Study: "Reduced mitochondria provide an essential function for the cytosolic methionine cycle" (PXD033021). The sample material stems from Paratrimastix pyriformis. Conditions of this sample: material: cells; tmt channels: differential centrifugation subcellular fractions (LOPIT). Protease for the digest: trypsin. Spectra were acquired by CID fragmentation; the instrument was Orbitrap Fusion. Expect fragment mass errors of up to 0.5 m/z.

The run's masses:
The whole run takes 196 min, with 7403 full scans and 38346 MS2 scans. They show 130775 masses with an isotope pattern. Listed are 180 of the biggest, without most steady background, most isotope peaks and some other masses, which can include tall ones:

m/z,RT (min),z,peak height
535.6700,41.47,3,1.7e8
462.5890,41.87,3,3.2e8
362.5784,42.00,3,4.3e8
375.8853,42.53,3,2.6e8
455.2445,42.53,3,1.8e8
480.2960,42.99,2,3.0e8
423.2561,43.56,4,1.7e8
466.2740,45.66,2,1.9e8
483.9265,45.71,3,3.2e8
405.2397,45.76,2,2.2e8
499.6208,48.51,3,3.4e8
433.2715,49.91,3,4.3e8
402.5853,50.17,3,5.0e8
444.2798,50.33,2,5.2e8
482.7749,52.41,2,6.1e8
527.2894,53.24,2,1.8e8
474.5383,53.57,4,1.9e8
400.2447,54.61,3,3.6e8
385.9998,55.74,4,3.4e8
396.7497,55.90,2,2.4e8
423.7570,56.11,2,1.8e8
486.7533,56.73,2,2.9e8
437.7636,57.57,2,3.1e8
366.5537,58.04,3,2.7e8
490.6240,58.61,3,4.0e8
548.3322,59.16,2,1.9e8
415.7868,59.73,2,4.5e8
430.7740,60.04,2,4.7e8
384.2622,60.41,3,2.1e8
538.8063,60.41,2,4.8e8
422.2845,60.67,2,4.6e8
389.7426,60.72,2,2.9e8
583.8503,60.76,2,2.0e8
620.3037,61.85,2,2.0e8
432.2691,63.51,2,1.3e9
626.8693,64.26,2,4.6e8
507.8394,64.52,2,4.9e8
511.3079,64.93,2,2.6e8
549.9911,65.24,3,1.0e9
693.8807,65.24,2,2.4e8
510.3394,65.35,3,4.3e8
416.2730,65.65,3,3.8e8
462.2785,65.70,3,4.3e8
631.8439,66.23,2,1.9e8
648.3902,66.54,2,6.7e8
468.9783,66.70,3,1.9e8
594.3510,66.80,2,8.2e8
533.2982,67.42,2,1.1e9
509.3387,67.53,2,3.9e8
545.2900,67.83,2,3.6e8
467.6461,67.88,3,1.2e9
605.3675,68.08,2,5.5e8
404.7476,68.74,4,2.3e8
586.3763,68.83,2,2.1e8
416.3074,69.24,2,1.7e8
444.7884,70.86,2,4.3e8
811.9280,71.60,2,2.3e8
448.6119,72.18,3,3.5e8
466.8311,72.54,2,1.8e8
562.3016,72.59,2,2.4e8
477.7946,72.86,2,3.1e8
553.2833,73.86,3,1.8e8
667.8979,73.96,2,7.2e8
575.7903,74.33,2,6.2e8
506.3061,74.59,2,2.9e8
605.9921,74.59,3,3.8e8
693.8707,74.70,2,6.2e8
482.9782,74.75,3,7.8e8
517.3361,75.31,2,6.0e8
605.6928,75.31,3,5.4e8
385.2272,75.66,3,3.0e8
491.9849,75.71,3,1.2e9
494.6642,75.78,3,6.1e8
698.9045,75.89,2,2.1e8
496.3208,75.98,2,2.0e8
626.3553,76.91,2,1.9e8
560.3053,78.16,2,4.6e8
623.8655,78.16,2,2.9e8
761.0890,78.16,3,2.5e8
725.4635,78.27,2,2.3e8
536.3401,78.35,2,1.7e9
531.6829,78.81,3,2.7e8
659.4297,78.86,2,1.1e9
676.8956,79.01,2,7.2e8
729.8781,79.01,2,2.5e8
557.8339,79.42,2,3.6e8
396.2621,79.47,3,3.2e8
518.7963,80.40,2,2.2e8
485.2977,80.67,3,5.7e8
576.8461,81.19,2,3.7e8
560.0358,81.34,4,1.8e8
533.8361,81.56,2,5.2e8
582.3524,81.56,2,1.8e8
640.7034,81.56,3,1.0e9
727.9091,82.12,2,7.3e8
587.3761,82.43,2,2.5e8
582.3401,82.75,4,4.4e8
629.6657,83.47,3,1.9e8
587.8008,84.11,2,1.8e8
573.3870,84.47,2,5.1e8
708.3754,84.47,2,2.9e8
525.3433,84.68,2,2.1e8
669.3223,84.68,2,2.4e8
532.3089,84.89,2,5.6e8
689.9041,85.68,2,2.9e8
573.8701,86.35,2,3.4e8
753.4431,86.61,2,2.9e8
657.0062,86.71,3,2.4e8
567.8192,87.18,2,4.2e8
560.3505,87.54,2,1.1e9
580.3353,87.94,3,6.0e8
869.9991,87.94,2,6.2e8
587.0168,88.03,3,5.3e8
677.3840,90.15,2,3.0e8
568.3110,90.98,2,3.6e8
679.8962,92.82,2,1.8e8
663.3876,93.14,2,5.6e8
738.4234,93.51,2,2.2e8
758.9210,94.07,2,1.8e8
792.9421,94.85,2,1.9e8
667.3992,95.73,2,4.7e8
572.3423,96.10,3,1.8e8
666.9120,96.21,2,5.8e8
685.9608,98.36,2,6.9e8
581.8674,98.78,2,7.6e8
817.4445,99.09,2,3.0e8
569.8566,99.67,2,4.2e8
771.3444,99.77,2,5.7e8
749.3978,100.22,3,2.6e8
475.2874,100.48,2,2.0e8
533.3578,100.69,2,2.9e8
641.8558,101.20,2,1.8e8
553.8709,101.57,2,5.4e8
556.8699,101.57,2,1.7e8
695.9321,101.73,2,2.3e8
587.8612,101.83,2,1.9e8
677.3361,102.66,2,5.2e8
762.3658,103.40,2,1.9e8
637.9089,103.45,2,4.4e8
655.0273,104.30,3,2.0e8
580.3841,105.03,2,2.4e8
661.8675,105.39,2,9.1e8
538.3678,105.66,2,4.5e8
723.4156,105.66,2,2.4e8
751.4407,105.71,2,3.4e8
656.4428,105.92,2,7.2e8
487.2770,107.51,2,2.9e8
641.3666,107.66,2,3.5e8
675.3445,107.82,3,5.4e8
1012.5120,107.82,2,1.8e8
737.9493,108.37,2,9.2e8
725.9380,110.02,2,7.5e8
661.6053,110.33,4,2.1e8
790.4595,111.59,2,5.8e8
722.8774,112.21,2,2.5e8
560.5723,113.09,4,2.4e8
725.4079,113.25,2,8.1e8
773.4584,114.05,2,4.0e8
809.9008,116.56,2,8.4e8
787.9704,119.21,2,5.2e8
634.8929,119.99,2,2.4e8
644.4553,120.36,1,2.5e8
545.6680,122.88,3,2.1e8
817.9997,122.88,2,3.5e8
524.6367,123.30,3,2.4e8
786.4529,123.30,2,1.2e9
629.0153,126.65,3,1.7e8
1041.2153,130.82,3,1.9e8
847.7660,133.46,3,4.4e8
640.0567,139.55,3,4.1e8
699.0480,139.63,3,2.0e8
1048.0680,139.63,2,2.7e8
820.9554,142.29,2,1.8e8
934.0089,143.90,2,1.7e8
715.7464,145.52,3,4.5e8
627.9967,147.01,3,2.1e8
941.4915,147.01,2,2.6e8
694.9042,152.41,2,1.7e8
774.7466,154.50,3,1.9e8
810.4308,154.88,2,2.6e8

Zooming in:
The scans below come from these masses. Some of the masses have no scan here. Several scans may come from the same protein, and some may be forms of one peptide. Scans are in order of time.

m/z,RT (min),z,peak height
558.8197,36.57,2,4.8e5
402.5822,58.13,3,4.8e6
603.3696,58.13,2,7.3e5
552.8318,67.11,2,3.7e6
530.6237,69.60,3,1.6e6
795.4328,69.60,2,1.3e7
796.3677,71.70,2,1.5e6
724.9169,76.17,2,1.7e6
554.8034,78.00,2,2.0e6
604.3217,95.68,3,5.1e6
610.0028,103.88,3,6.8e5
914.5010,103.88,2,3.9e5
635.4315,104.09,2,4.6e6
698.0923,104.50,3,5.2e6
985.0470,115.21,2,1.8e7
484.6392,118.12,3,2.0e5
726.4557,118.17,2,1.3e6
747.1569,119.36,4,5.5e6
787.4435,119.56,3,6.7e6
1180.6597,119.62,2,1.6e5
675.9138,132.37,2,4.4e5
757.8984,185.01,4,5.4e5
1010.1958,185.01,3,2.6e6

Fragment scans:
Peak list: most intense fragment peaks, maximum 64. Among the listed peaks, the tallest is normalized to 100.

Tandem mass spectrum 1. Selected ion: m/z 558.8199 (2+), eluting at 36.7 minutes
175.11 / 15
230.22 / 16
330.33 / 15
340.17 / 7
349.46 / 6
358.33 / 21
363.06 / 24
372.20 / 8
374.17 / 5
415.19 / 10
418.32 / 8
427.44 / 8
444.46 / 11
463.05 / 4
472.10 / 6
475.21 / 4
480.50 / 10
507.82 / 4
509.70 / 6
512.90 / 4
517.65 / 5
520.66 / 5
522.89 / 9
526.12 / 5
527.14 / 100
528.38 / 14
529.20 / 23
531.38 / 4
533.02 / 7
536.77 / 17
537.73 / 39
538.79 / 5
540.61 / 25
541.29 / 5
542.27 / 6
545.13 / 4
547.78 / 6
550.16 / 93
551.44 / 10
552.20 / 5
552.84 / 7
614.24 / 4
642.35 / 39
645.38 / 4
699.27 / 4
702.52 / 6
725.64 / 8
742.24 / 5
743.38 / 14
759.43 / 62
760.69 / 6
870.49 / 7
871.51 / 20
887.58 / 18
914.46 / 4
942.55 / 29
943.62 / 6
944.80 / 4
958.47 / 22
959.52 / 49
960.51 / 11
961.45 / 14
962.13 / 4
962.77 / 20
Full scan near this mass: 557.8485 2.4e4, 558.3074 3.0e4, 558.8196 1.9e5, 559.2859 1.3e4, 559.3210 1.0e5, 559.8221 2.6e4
Peaks accounted for:
y(1)+: 175.11
a(1)+: 330.33
b(1)+: 358.33
y(3)+: 374.17
b(2)+: 415.19
y(4)+: 475.21
b(4)+: 529.20
p-H2O++: 550.16
b(5)+: 642.35
y(6)+: 645.38
y(7)+: 702.52
b(6)+: 743.38
y(8)+: 759.43
b(7)+: 871.51
b(8)+: 942.55
b(8)+ M+1: 943.62
Suggested sequence: [TMT6plex]-QGGGLTQAR
Confidence in the match: very high
Alternatives: none
Protein: Uncharacterized protein (PAPYR_4550, A0ABQ8URY2)

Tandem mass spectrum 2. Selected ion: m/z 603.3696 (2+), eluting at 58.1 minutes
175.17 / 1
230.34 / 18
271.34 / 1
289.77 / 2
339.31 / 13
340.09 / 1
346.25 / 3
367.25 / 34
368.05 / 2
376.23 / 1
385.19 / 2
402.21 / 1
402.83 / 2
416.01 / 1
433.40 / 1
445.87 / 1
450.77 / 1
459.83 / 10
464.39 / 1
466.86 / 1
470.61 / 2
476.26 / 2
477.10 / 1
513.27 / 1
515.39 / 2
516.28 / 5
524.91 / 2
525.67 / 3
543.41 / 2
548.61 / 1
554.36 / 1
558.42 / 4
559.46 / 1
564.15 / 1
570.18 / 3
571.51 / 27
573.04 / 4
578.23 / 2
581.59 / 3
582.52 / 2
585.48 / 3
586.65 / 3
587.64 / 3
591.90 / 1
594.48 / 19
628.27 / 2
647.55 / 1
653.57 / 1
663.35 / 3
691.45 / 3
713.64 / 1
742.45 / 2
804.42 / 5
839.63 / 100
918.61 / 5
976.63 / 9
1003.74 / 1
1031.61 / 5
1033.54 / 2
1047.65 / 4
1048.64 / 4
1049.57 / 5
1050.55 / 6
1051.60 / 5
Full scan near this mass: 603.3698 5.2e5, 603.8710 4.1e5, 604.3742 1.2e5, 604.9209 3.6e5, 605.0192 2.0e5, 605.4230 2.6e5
Peaks accounted for:
a(1)+: 339.31
b(4)++: 346.25
b(1)+: 367.25
b(6)++: 459.83
b(3)+: 578.23
p-H2O++: 594.48
a(4)+: 663.35
b(4)+: 691.45
b(5)+: 804.42
y(7)+: 839.63
b(6)+: 918.61
b(7)+: 1031.61
Suggested sequence: [TMT6plex]-HPNIINIR
Confidence in the match: very high
Alternatives: none
Protein: Serine/threonine-protein kinase Chk2 (PAPYR_4297, A0ABQ8UQF8)

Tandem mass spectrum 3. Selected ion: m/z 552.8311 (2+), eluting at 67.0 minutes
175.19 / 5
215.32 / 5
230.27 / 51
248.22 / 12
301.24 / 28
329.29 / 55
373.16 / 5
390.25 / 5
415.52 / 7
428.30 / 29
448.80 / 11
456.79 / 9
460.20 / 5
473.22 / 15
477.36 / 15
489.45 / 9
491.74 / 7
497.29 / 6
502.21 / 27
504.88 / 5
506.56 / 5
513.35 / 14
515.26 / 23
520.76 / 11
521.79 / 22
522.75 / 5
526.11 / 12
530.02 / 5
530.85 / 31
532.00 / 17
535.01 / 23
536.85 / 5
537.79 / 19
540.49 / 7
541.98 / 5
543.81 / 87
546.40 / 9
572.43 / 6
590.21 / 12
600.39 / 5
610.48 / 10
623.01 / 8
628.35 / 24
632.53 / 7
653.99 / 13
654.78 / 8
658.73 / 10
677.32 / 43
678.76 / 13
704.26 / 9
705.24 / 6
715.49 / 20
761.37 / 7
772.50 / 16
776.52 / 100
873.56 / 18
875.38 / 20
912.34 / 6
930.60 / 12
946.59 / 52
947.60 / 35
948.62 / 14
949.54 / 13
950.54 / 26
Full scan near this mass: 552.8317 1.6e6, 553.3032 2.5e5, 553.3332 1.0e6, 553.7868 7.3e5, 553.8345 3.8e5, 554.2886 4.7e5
Peaks accounted for:
y(1)+: 175.19
y(5)-H2O++: 230.27
a(1)+: 301.24
b(1)+: 329.29
y(4)-NH3+: 373.16
y(4)+: 390.25
b(2)+: 428.30
y(5)-NH3+: 460.20
y(5)+: 477.36
b(3)-H2O+: 497.29
b(3)+: 515.26
p-H2O++: 543.81
y(6)-H2O+: 572.43
y(6)+: 590.21
a(4)+: 600.39
b(4)-H2O+: 610.48
b(4)+: 628.35
y(7)+: 677.32
b(5)+: 715.49
b(6)+: 772.50
y(8)+: 776.52
b(7)+: 873.56
b(8)+: 930.60
Suggested sequence: [TMT6plex]-VVSLSGTGR
Confidence in the match: very high
Alternatives: none
Protein: UDP-N-acetylglucosamine transferase subunit ALG14 (PAPYR_1520, A0ABQ8URT7)

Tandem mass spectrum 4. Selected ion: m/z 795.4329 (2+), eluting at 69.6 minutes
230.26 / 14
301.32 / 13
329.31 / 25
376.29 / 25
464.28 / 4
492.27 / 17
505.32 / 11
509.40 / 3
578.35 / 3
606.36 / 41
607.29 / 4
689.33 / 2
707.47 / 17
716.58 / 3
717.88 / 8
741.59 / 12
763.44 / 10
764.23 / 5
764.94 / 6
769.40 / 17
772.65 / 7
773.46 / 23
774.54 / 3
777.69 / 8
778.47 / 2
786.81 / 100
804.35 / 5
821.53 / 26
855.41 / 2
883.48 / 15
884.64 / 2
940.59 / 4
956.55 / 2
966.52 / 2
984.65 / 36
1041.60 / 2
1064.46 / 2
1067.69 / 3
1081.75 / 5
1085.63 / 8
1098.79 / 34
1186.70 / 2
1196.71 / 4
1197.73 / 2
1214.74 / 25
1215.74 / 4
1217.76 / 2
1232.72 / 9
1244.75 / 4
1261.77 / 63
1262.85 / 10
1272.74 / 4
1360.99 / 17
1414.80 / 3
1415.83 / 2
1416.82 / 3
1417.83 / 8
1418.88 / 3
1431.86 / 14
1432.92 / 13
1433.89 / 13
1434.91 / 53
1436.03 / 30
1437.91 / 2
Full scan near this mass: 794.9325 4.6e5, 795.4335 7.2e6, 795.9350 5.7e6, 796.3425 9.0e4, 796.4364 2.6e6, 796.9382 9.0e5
Peaks accounted for:
a(1)+: 301.32
b(1)+: 329.31
y(1)+: 376.29
a(2)+: 464.28
b(2)+: 492.27
y(2)+: 505.32
a(3)+: 578.35
y(3)+ or b(3)+: 606.36
y(4)-H2O+: 689.33
y(4)+: 707.47
b(4)+: 769.40
p-H2O++: 786.81
y(5)-NH3+: 804.35
y(5)+: 821.53
b(5)+: 883.48
b(5)+ M+1: 884.64
a(6)+: 956.55
y(6)+: 984.65
b(7)-H2O+: 1067.69
b(7)+: 1085.63
y(7)+: 1098.79
a(8)+: 1186.70
b(8)-H2O+: 1196.71
b(8)+: 1214.74
b(8)+ M+1: 1215.74
y(8)-NH3+: 1244.75
y(8)+: 1261.77
y(8)+ M+1: 1262.85
Suggested sequence: [TMT6plex]-VYNYNTTEK[TMT6plex]
Confidence in the match: very high
Alternatives: none
Protein: Coatomer subunit beta' (PAPYR_10407, A0ABQ9YMM1)

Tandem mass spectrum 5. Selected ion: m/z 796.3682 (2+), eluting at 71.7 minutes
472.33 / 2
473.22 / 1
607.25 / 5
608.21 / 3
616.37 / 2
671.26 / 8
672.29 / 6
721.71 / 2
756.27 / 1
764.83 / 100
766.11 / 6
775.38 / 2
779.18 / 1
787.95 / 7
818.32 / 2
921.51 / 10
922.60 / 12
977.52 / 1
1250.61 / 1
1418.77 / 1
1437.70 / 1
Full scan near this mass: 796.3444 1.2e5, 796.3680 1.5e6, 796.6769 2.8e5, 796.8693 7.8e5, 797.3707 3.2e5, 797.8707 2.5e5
Peaks accounted for:
b(2)+: 472.33
y(5)+: 671.26
b(6)+: 921.51
Suggested sequence: [TMT6plex]-LEGNYDYGM[Oxidation]ER
Confidence in the match: low
Alternatives: none
Protein: Coatomer subunit beta' (PAPYR_10407, A0ABQ9YMM1), if the peptide is right

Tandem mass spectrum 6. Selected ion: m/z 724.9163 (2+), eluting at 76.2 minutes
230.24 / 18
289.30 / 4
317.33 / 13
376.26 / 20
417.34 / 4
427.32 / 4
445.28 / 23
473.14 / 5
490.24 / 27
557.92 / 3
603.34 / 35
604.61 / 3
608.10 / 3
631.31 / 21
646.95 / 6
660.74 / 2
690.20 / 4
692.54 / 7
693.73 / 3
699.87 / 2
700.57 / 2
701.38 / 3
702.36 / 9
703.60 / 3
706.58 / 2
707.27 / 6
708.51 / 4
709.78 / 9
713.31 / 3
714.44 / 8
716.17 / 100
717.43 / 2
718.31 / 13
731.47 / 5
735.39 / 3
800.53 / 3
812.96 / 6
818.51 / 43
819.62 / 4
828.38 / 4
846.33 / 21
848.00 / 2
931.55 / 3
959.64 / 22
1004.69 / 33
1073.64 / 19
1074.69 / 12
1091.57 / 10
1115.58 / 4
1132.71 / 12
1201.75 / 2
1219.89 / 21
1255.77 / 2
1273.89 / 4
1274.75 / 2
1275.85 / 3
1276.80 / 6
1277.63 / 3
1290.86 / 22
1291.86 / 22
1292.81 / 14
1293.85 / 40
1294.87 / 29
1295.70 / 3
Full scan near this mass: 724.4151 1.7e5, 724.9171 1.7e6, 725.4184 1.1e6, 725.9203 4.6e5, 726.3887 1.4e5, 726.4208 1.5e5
Peaks accounted for:
a(1)+: 289.30
b(1)+: 317.33
y(1)+: 376.26
a(2)+: 417.34
b(2)-H2O+: 427.32
b(2)+: 445.28
y(2)+: 490.24
y(3)+ or a(3)+: 603.34
b(3)+: 631.31
b(4)-NH3+: 701.38
y(4)-NH3+: 714.44
p-H2O++: 716.17
b(4)+: 718.31
y(4)+: 731.47
y(5)-H2O+: 800.53
y(5)+: 818.51
y(5)+ M+1: 819.62
b(5)-H2O+: 828.38
b(5)+: 846.33
a(6)+: 931.55
b(6)+: 959.64
y(6)+: 1004.69
b(7)+: 1073.64
b(7)+ M+1: 1074.69
y(7)-NH3+: 1115.58
y(7)+: 1132.71
Suggested sequence: [TMT6plex]-SQWSQLNK[TMT6plex]
Confidence in the match: very high
Alternatives: none
Protein: Methylated-DNA--protein-cysteine methyltransferase (PAPYR_3232, A0ABQ8UTA9)

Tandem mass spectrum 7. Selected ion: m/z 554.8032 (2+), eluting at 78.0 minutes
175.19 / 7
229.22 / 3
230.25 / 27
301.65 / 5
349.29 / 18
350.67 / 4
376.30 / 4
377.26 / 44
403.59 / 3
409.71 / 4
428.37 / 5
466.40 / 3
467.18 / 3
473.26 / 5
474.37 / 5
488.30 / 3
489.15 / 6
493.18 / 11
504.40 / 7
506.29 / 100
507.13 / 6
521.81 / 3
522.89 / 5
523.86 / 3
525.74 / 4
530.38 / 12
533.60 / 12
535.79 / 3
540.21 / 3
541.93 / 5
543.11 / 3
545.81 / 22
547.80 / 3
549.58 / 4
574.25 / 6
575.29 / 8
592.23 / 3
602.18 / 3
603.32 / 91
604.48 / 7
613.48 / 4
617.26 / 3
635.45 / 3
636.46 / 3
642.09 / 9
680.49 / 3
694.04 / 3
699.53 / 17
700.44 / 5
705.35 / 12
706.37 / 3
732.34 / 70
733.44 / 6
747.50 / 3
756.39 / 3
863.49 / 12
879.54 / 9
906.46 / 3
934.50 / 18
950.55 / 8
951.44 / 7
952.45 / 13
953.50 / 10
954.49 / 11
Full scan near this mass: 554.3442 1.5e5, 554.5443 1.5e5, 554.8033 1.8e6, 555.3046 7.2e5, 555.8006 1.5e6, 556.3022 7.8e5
Peaks accounted for:
y(1)+: 175.19
y(2)-NH3+: 229.22
a(1)+: 349.29
b(1)+: 377.26
y(4)-H2O+: 488.30
y(4)+: 506.29
y(4)+ M+1: 507.13
p-H2O++: 545.81
a(3)+: 575.29
b(3)+: 603.32
b(3)+ M+1: 604.48
y(5)-H2O+: 617.26
y(5)+: 635.45
b(4)+: 700.44
y(6)+: 732.34
y(6)+ M+1: 733.44
b(5)+: 863.49
a(6)+: 906.46
b(6)+: 934.50
Suggested sequence: [TMT6plex]-FPEPYAR
Confidence in the match: very high
Alternatives: none
Protein: Serine/threonine-protein kinase Chk2 (PAPYR_4297, A0ABQ8UQF8)

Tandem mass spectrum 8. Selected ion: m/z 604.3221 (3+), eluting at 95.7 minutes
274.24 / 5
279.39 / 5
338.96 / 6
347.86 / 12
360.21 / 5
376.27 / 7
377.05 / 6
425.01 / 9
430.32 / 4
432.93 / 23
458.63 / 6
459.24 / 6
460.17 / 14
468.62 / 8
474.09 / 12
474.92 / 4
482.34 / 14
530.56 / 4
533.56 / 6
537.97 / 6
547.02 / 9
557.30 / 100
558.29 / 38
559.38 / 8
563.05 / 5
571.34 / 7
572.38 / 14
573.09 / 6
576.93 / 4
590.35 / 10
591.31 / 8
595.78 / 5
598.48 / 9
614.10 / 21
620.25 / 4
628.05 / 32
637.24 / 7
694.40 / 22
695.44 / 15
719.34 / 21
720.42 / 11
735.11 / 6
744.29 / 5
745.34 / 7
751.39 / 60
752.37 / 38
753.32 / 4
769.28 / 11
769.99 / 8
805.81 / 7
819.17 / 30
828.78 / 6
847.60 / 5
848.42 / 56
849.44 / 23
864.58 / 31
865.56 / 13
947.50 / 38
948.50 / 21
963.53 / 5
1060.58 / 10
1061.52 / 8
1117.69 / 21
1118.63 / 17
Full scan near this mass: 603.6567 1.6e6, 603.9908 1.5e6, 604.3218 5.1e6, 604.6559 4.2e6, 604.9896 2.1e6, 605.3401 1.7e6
Peaks accounted for:
y(2)+: 274.24
y(5)++: 347.86
y(6)++: 376.27
b(2)+: 430.32
y(7)++: 432.93
y(3)+: 460.17
y(8)++: 482.34
y(9)++: 547.02
y(4)+: 557.30
y(4)+ M+1: 558.29
b(3)-H2O+: 572.38
b(3)+: 590.35
p-H2O+++: 598.48
b(9)++: 628.05
y(5)+: 694.40
b(4)+: 719.34
b(4)+ M+1: 720.42
y(12)++: 735.11
y(6)+: 751.39
y(6)+ M+1: 752.37
b(11)++: 769.28
b(12)++: 819.17
b(5)+: 848.42
b(5)+ M+1: 849.44
y(7)+: 864.58
y(7)+ M+1: 865.56
b(6)+: 947.50
b(6)+ M+1: 948.50
y(8)+: 963.53
b(7)+: 1060.58
b(7)+ M+1: 1061.52
b(8)+: 1117.69
b(8)+ M+1: 1118.63
Suggested sequence: [TMT6plex]-ISC[Carbamidomethyl]EEVLGHPWVR
Confidence in the match: very high
Alternatives: none
Protein: Serine/threonine-protein kinase Chk2 (PAPYR_4297, A0ABQ8UQF8)

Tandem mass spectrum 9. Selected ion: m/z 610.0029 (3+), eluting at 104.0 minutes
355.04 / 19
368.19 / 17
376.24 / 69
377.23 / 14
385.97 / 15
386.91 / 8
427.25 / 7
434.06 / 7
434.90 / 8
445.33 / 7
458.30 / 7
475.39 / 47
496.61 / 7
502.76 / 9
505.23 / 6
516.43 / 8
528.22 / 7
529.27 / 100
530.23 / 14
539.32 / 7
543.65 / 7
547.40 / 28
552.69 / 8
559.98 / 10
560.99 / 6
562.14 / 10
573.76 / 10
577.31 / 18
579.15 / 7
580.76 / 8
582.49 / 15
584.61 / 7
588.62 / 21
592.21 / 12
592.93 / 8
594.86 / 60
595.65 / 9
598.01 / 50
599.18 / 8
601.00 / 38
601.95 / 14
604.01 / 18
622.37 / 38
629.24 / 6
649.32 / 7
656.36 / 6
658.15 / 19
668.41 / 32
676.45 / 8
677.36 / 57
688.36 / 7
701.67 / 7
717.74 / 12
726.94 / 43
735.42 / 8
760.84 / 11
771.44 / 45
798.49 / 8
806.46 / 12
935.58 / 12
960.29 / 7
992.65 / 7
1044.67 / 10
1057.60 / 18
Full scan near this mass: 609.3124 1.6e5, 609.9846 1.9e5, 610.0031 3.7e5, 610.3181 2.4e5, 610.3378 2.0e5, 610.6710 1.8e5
Peaks accounted for:
y(4)++: 368.19
y(1)+: 376.24
y(1)+ M+1: 377.23
y(2)-NH3+: 458.30
y(2)+: 475.39
b(3)-H2O+: 529.27
b(3)-H2O+ M+1: 530.23
b(3)+ or b(9)++: 547.40
b(10)-H2O++: 594.86
y(3)+: 622.37
b(11)-H2O++: 668.41
b(11)++: 677.36
b(12)++: 726.94
y(4)+: 735.42
b(6)+: 806.46
b(7)+: 935.58
b(8)+: 992.65
Suggested sequence: [TMT6plex]-VAFGSDEGTLM[Oxidation]VK[TMT6plex]
Confidence in the match: very high
Alternatives: none
Protein: Coatomer subunit beta' (PAPYR_10407, A0ABQ9YMM1)

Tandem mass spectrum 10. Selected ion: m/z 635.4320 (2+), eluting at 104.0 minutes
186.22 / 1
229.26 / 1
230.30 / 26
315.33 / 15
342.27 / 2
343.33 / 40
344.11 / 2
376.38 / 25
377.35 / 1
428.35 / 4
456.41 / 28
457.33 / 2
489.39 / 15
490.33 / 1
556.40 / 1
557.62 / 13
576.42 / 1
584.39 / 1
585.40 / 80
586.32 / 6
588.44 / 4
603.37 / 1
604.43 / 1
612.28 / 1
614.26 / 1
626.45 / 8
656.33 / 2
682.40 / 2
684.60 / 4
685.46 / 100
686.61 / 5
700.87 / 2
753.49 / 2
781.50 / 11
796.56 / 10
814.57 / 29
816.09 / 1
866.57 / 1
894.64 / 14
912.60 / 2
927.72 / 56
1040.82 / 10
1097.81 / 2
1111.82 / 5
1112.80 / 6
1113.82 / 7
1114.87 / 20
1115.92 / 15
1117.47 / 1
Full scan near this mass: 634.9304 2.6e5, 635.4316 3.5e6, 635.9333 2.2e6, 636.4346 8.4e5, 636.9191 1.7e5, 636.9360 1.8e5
Peaks accounted for:
a(1)+: 315.33
b(1)+: 343.33
y(1)+: 376.38
y(1)+ M+1: 377.35
a(2)+: 428.35
b(2)+: 456.41
b(2)+ M+1: 457.33
y(2)+: 489.39
y(2)+ M+1: 490.33
p-H2O++: 626.45
y(4)-NH3+: 682.40
b(4)+: 684.60
a(5)+: 753.49
b(5)+: 781.50
y(5)-H2O+: 796.56
y(5)+: 814.57
b(6)+: 894.64
y(6)+: 927.72
Suggested sequence: [TMT6plex]-ILDIPLK[TMT6plex]
Confidence in the match: high
Alternatives: none
Protein: Chromobox protein 3 (PAPYR_7541, A0ABQ8UCM5)

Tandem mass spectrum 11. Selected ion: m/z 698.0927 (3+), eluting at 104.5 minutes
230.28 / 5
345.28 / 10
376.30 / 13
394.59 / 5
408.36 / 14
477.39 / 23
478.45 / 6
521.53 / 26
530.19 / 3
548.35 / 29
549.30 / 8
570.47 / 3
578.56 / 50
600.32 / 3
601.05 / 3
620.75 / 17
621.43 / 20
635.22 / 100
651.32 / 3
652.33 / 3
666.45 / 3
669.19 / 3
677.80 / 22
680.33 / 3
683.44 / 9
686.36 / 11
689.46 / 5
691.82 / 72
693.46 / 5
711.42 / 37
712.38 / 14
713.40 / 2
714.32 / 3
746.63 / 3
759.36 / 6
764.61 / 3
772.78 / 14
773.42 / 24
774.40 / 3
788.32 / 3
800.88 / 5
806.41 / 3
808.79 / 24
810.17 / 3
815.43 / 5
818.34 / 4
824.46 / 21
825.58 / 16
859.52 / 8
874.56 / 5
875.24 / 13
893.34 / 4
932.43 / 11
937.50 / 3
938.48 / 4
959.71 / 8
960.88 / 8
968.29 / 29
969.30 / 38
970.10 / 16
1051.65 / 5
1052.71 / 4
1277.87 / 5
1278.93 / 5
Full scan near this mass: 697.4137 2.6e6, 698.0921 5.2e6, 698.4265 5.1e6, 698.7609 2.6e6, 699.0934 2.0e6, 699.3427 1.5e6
Peaks accounted for:
b(1)+: 345.28
y(1)+: 376.30
b(3)++: 408.36
y(2)+: 477.39
y(2)+ M+1: 478.45
b(5)++: 521.53
y(3)+: 548.35
y(3)+ M+1: 549.30
b(6)++: 578.56
b(7)++: 635.22
y(4)-H2O+: 693.46
y(4)+: 711.42
y(4)+ M+1: 712.38
b(9)++: 773.42
y(5)-H2O+: 806.41
b(10)++: 808.79
b(3)+: 815.43
y(5)+: 824.46
y(11)++: 874.56
y(6)+: 937.50
y(7)+: 1051.65
y(7)+ M+1: 1052.71
y(9)+: 1277.87
y(9)+ M+1: 1278.93
Suggested sequence: [TMT6plex]-DLK[TMT6plex]PENILYATK[TMT6plex]
Confidence in the match: very high
Alternatives: none
Protein: Serine/threonine-protein kinase Chk2 (PAPYR_4297, A0ABQ8UQF8)

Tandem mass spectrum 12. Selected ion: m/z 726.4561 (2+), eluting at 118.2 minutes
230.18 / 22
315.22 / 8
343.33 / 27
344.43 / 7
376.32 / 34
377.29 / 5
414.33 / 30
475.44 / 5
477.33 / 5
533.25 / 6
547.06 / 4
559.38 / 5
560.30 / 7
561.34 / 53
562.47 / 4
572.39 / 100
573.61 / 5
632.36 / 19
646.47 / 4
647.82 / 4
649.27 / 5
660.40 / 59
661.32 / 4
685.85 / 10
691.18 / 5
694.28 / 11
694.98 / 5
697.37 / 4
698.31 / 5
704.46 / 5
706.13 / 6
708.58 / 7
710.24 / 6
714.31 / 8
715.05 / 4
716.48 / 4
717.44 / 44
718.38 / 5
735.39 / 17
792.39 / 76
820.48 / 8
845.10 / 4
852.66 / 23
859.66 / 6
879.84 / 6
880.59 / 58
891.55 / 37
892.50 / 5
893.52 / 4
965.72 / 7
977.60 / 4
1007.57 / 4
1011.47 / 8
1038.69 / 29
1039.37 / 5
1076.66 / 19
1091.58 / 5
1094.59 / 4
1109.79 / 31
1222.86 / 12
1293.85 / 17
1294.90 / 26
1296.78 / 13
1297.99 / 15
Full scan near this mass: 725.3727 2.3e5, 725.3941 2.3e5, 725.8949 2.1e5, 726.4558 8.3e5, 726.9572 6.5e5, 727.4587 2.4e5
Peaks accounted for:
a(1)+: 315.22
b(1)+: 343.33
y(1)+: 376.32
y(1)+ M+1: 377.29
b(2)+: 414.33
y(2)+: 475.44
b(3)+: 561.34
b(3)+ M+1: 562.47
y(3)+: 572.39
a(4)+: 632.36
b(4)+: 660.40
b(4)+ M+1: 661.32
y(4)+: 735.39
y(5)+: 792.39
b(6)+: 880.59
y(6)+: 891.55
y(6)+ M+1: 892.50
b(7)+: 977.60
y(7)+: 1038.69
b(8)+: 1076.66
y(8)+: 1109.79
Suggested sequence: [TMT6plex]-LAFVGYPVK[TMT6plex]
Confidence in the match: very high
Alternatives: none
Protein: Phospholipid/glycerol acyltransferase domain-containing protein (PAPYR_6060, A0ABQ8UII0)

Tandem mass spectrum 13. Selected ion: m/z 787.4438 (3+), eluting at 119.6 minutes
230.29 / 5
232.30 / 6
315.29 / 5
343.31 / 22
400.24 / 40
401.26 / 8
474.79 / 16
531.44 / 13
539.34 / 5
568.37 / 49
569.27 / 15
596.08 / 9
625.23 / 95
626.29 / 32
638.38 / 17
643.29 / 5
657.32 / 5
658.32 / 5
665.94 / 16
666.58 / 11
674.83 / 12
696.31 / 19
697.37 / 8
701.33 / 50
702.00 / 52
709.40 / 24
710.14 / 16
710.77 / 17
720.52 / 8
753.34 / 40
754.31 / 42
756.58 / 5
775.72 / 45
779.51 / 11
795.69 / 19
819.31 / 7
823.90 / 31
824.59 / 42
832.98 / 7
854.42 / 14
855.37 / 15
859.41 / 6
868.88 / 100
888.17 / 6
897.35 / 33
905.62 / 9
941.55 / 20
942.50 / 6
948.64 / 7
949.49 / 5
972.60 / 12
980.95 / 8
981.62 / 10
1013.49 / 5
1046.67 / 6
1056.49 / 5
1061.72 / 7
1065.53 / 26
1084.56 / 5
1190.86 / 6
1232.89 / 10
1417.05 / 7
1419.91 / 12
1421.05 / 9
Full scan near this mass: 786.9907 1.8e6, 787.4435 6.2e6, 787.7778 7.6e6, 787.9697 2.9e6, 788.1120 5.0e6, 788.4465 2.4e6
Peaks accounted for:
y(2)+: 232.30
a(1)+: 315.29
b(1)+: 343.31
y(4)+: 400.24
y(4)+ M+1: 401.26
b(8)++: 474.79
b(9)++: 531.44
b(3)+: 539.34
y(6)+: 568.37
y(6)+ M+1: 569.27
b(10)++: 596.08
y(7)+: 625.23
y(7)+ M+1: 626.29
b(4)+: 638.38
b(12)-H2O++: 665.94
b(12)++: 674.83
y(8)+: 696.31
y(8)+ M+1: 697.37
b(13)-H2O++: 701.33
b(5)+: 709.40
b(13)++: 710.77
y(9)+: 753.34
b(14)++: 754.31
b(15)-H2O++: 795.69
b(16)-H2O++: 823.90
b(16)++: 832.98
y(10)+: 854.42
b(17)++: 868.88
b(18)-H2O++: 888.17
b(18)++: 897.35
y(11)+: 941.55
y(11)+ M+1: 942.50
b(8)+: 948.64
b(8)+ M+1: 949.49
b(20)++: 980.95
b(9)+: 1061.72
b(22)++: 1065.53
b(23)-H2O++: 1084.56
b(10)+: 1190.86
b(13)+: 1419.91
b(13)+ M+1: 1421.05
Suggested sequence: [TMT6plex]-LPVVAPAALEGTASTGAGPAPAGR
Confidence in the match: very high
Alternatives: none
Protein: Serine/threonine-protein kinase Chk2 (PAPYR_4297, A0ABQ8UQF8)

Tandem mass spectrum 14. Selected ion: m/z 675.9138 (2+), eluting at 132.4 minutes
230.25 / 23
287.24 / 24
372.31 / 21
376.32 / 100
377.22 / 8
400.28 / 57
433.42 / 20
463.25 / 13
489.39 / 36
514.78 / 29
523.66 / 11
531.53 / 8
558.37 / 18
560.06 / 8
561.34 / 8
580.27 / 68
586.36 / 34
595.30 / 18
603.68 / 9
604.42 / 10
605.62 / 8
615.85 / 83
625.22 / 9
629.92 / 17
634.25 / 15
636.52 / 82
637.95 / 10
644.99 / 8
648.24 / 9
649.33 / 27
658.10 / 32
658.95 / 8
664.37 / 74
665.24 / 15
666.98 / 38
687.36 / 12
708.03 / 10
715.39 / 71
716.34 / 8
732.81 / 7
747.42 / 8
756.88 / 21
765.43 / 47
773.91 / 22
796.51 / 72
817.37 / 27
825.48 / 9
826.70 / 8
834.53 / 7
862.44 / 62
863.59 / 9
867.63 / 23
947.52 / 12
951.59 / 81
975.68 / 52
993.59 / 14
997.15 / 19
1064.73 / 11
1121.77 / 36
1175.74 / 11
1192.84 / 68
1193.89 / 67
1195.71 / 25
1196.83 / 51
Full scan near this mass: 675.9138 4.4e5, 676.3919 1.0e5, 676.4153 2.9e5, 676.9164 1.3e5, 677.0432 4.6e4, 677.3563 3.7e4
Peaks accounted for:
b(1)+: 287.24
a(2)+: 372.31
y(1)+: 376.32
y(1)+ M+1: 377.22
b(2)+: 400.28
y(2)+: 489.39
a(3)+: 558.37
b(3)+: 586.36
y(3)+: 636.52
p-H2O++: 666.98
b(4)+: 715.39
b(4)+ M+1: 716.34
y(4)-H2O+: 747.42
y(4)+: 765.43
a(5)+: 834.53
b(5)+: 862.44
b(5)+ M+1: 863.59
y(5)+: 951.59
b(6)+: 975.68
y(6)+: 1064.73
Suggested sequence: [TMT6plex]-GLWEFIK[TMT6plex]
Confidence in the match: very high
Alternatives: none
Protein: Phospholipid/glycerol acyltransferase domain-containing protein (PAPYR_6060, A0ABQ8UII0)

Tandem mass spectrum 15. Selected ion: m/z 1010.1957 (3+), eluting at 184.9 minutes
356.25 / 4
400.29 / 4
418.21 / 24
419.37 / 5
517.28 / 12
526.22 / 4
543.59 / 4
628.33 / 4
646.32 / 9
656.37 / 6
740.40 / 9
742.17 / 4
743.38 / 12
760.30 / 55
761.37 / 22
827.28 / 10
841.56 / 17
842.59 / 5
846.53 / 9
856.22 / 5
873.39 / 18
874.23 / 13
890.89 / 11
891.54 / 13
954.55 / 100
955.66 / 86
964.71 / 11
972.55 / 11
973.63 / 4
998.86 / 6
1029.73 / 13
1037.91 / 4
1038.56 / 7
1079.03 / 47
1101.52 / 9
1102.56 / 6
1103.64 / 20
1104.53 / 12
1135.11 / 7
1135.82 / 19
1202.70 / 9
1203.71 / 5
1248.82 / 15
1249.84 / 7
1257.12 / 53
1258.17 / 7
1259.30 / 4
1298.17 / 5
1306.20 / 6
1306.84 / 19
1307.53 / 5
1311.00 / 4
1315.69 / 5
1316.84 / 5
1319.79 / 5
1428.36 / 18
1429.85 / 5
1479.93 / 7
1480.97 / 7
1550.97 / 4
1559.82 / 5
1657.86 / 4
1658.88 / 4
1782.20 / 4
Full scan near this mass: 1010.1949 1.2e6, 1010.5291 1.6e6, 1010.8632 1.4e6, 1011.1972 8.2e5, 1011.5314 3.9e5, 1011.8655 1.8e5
Peaks accounted for:
y(3)-H2O+: 400.29
y(3)+: 418.21
y(3)+ M+1: 419.37
y(4)+: 517.28
y(5)-H2O+: 628.33
y(5)+: 646.32
b(4)+: 656.37
b(13)++: 740.40
y(6)-NH3+: 743.38
y(6)+: 760.30
y(6)+ M+1: 761.37
b(7)+: 841.56
b(7)+ M+1: 842.59
b(15)-H2O++: 846.53
y(7)+: 873.39
y(7)+ M+1: 874.23
b(16)++: 890.89
b(8)+: 954.55
b(17)++: 964.71
y(8)+: 972.55
y(8)+ M+1: 973.63
y(18)++: 1037.91
b(19)++: 1079.03
y(9)+: 1101.52
y(9)+ M+1: 1102.56
b(20)++: 1135.11
y(10)+: 1248.82
y(10)+ M+1: 1249.84
b(22)++: 1257.12
b(23)++: 1306.20
y(11)+: 1319.79
b(13)+: 1479.93
b(13)+ M+1: 1480.97
Suggested sequence: [TMT6plex]-ALELGGAIPEEGITEAFEVLNEVNER
Confidence in the match: very high
Alternatives: none
Protein: Coatomer subunit beta' (PAPYR_10407, A0ABQ9YMM1)

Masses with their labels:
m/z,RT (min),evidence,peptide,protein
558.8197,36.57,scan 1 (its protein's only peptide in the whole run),[TMT6plex]-QGGGLTQAR,Uncharacterized protein (A0ABQ8URY2) (rests on one peptide)
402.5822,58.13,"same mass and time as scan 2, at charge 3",[TMT6plex]-HPNIINIR,Serine/threonine-protein kinase Chk2 (A0ABQ8UQF8)
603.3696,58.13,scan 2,[TMT6plex]-HPNIINIR,Serine/threonine-protein kinase Chk2 (A0ABQ8UQF8)
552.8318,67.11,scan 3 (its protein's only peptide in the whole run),[TMT6plex]-VVSLSGTGR,UDP-N-acetylglucosamine transferase subunit ALG14 (A0ABQ8URT7) (rests on one peptide)
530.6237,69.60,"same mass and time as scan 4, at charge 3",[TMT6plex]-VYNYNTTEK[TMT6plex],Coatomer subunit beta' (A0ABQ9YMM1)
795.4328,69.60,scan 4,[TMT6plex]-VYNYNTTEK[TMT6plex],Coatomer subunit beta' (A0ABQ9YMM1)
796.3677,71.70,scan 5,[TMT6plex]-LEGNYDYGM[Oxidation]ER (uncertain),"Coatomer subunit beta' (A0ABQ9YMM1), if the peptide is right"
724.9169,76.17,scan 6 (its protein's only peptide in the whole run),[TMT6plex]-SQWSQLNK[TMT6plex],Methylated-DNA--protein-cysteine methyltransferase (A0ABQ8UTA9) (rests on one peptide)
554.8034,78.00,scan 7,[TMT6plex]-FPEPYAR,Serine/threonine-protein kinase Chk2 (A0ABQ8UQF8)
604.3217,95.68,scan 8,[TMT6plex]-ISC[Carbamidomethyl]EEVLGHPWVR,Serine/threonine-protein kinase Chk2 (A0ABQ8UQF8)
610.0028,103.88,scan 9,[TMT6plex]-VAFGSDEGTLM[Oxidation]VK[TMT6plex],Coatomer subunit beta' (A0ABQ9YMM1)
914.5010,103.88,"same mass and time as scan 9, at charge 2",[TMT6plex]-VAFGSDEGTLM[Oxidation]VK[TMT6plex],Coatomer subunit beta' (A0ABQ9YMM1)
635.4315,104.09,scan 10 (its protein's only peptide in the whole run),[TMT6plex]-ILDIPLK[TMT6plex],Chromobox protein 3 (A0ABQ8UCM5) (rests on one peptide)
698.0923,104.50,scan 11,[TMT6plex]-DLK[TMT6plex]PENILYATK[TMT6plex],Serine/threonine-protein kinase Chk2 (A0ABQ8UQF8)
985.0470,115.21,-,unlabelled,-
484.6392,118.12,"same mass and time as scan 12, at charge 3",[TMT6plex]-LAFVGYPVK[TMT6plex],Phospholipid/glycerol acyltransferase domain-containing protein (A0ABQ8UII0)
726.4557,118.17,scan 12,[TMT6plex]-LAFVGYPVK[TMT6plex],Phospholipid/glycerol acyltransferase domain-containing protein (A0ABQ8UII0)
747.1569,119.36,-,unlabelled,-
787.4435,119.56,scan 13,[TMT6plex]-LPVVAPAALEGTASTGAGPAPAGR,Serine/threonine-protein kinase Chk2 (A0ABQ8UQF8)
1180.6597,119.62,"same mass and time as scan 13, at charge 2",[TMT6plex]-LPVVAPAALEGTASTGAGPAPAGR,Serine/threonine-protein kinase Chk2 (A0ABQ8UQF8)
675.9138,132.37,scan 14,[TMT6plex]-GLWEFIK[TMT6plex],Phospholipid/glycerol acyltransferase domain-containing protein (A0ABQ8UII0)
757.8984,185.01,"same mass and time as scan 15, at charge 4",[TMT6plex]-ALELGGAIPEEGITEAFEVLNEVNER,Coatomer subunit beta' (A0ABQ9YMM1)
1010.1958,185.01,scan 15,[TMT6plex]-ALELGGAIPEEGITEAFEVLNEVNER,Coatomer subunit beta' (A0ABQ9YMM1)

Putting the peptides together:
- Scans 2, 7, 8, 11 and 13: 5 peptides of Serine/threonine-protein kinase Chk2 (PAPYR_4297, A0ABQ8UQF8). These scans cover residues 219-226, 256-262, 284-295, 409-421 and 631-654 of its 821 residues.
- Scans 4, 9 and 15: 3 peptides of Coatomer subunit beta' (PAPYR_10407, A0ABQ9YMM1). These scans cover residues 35-43, 271-283 and 540-565 of its 837 residues. Scan 5 may belong here too.
- Scans 12 and 14: 2 peptides of Phospholipid/glycerol acyltransferase domain-containing protein (PAPYR_6060, A0ABQ8UII0). These scans cover residues 29-35 and 63-71 of its 527 residues.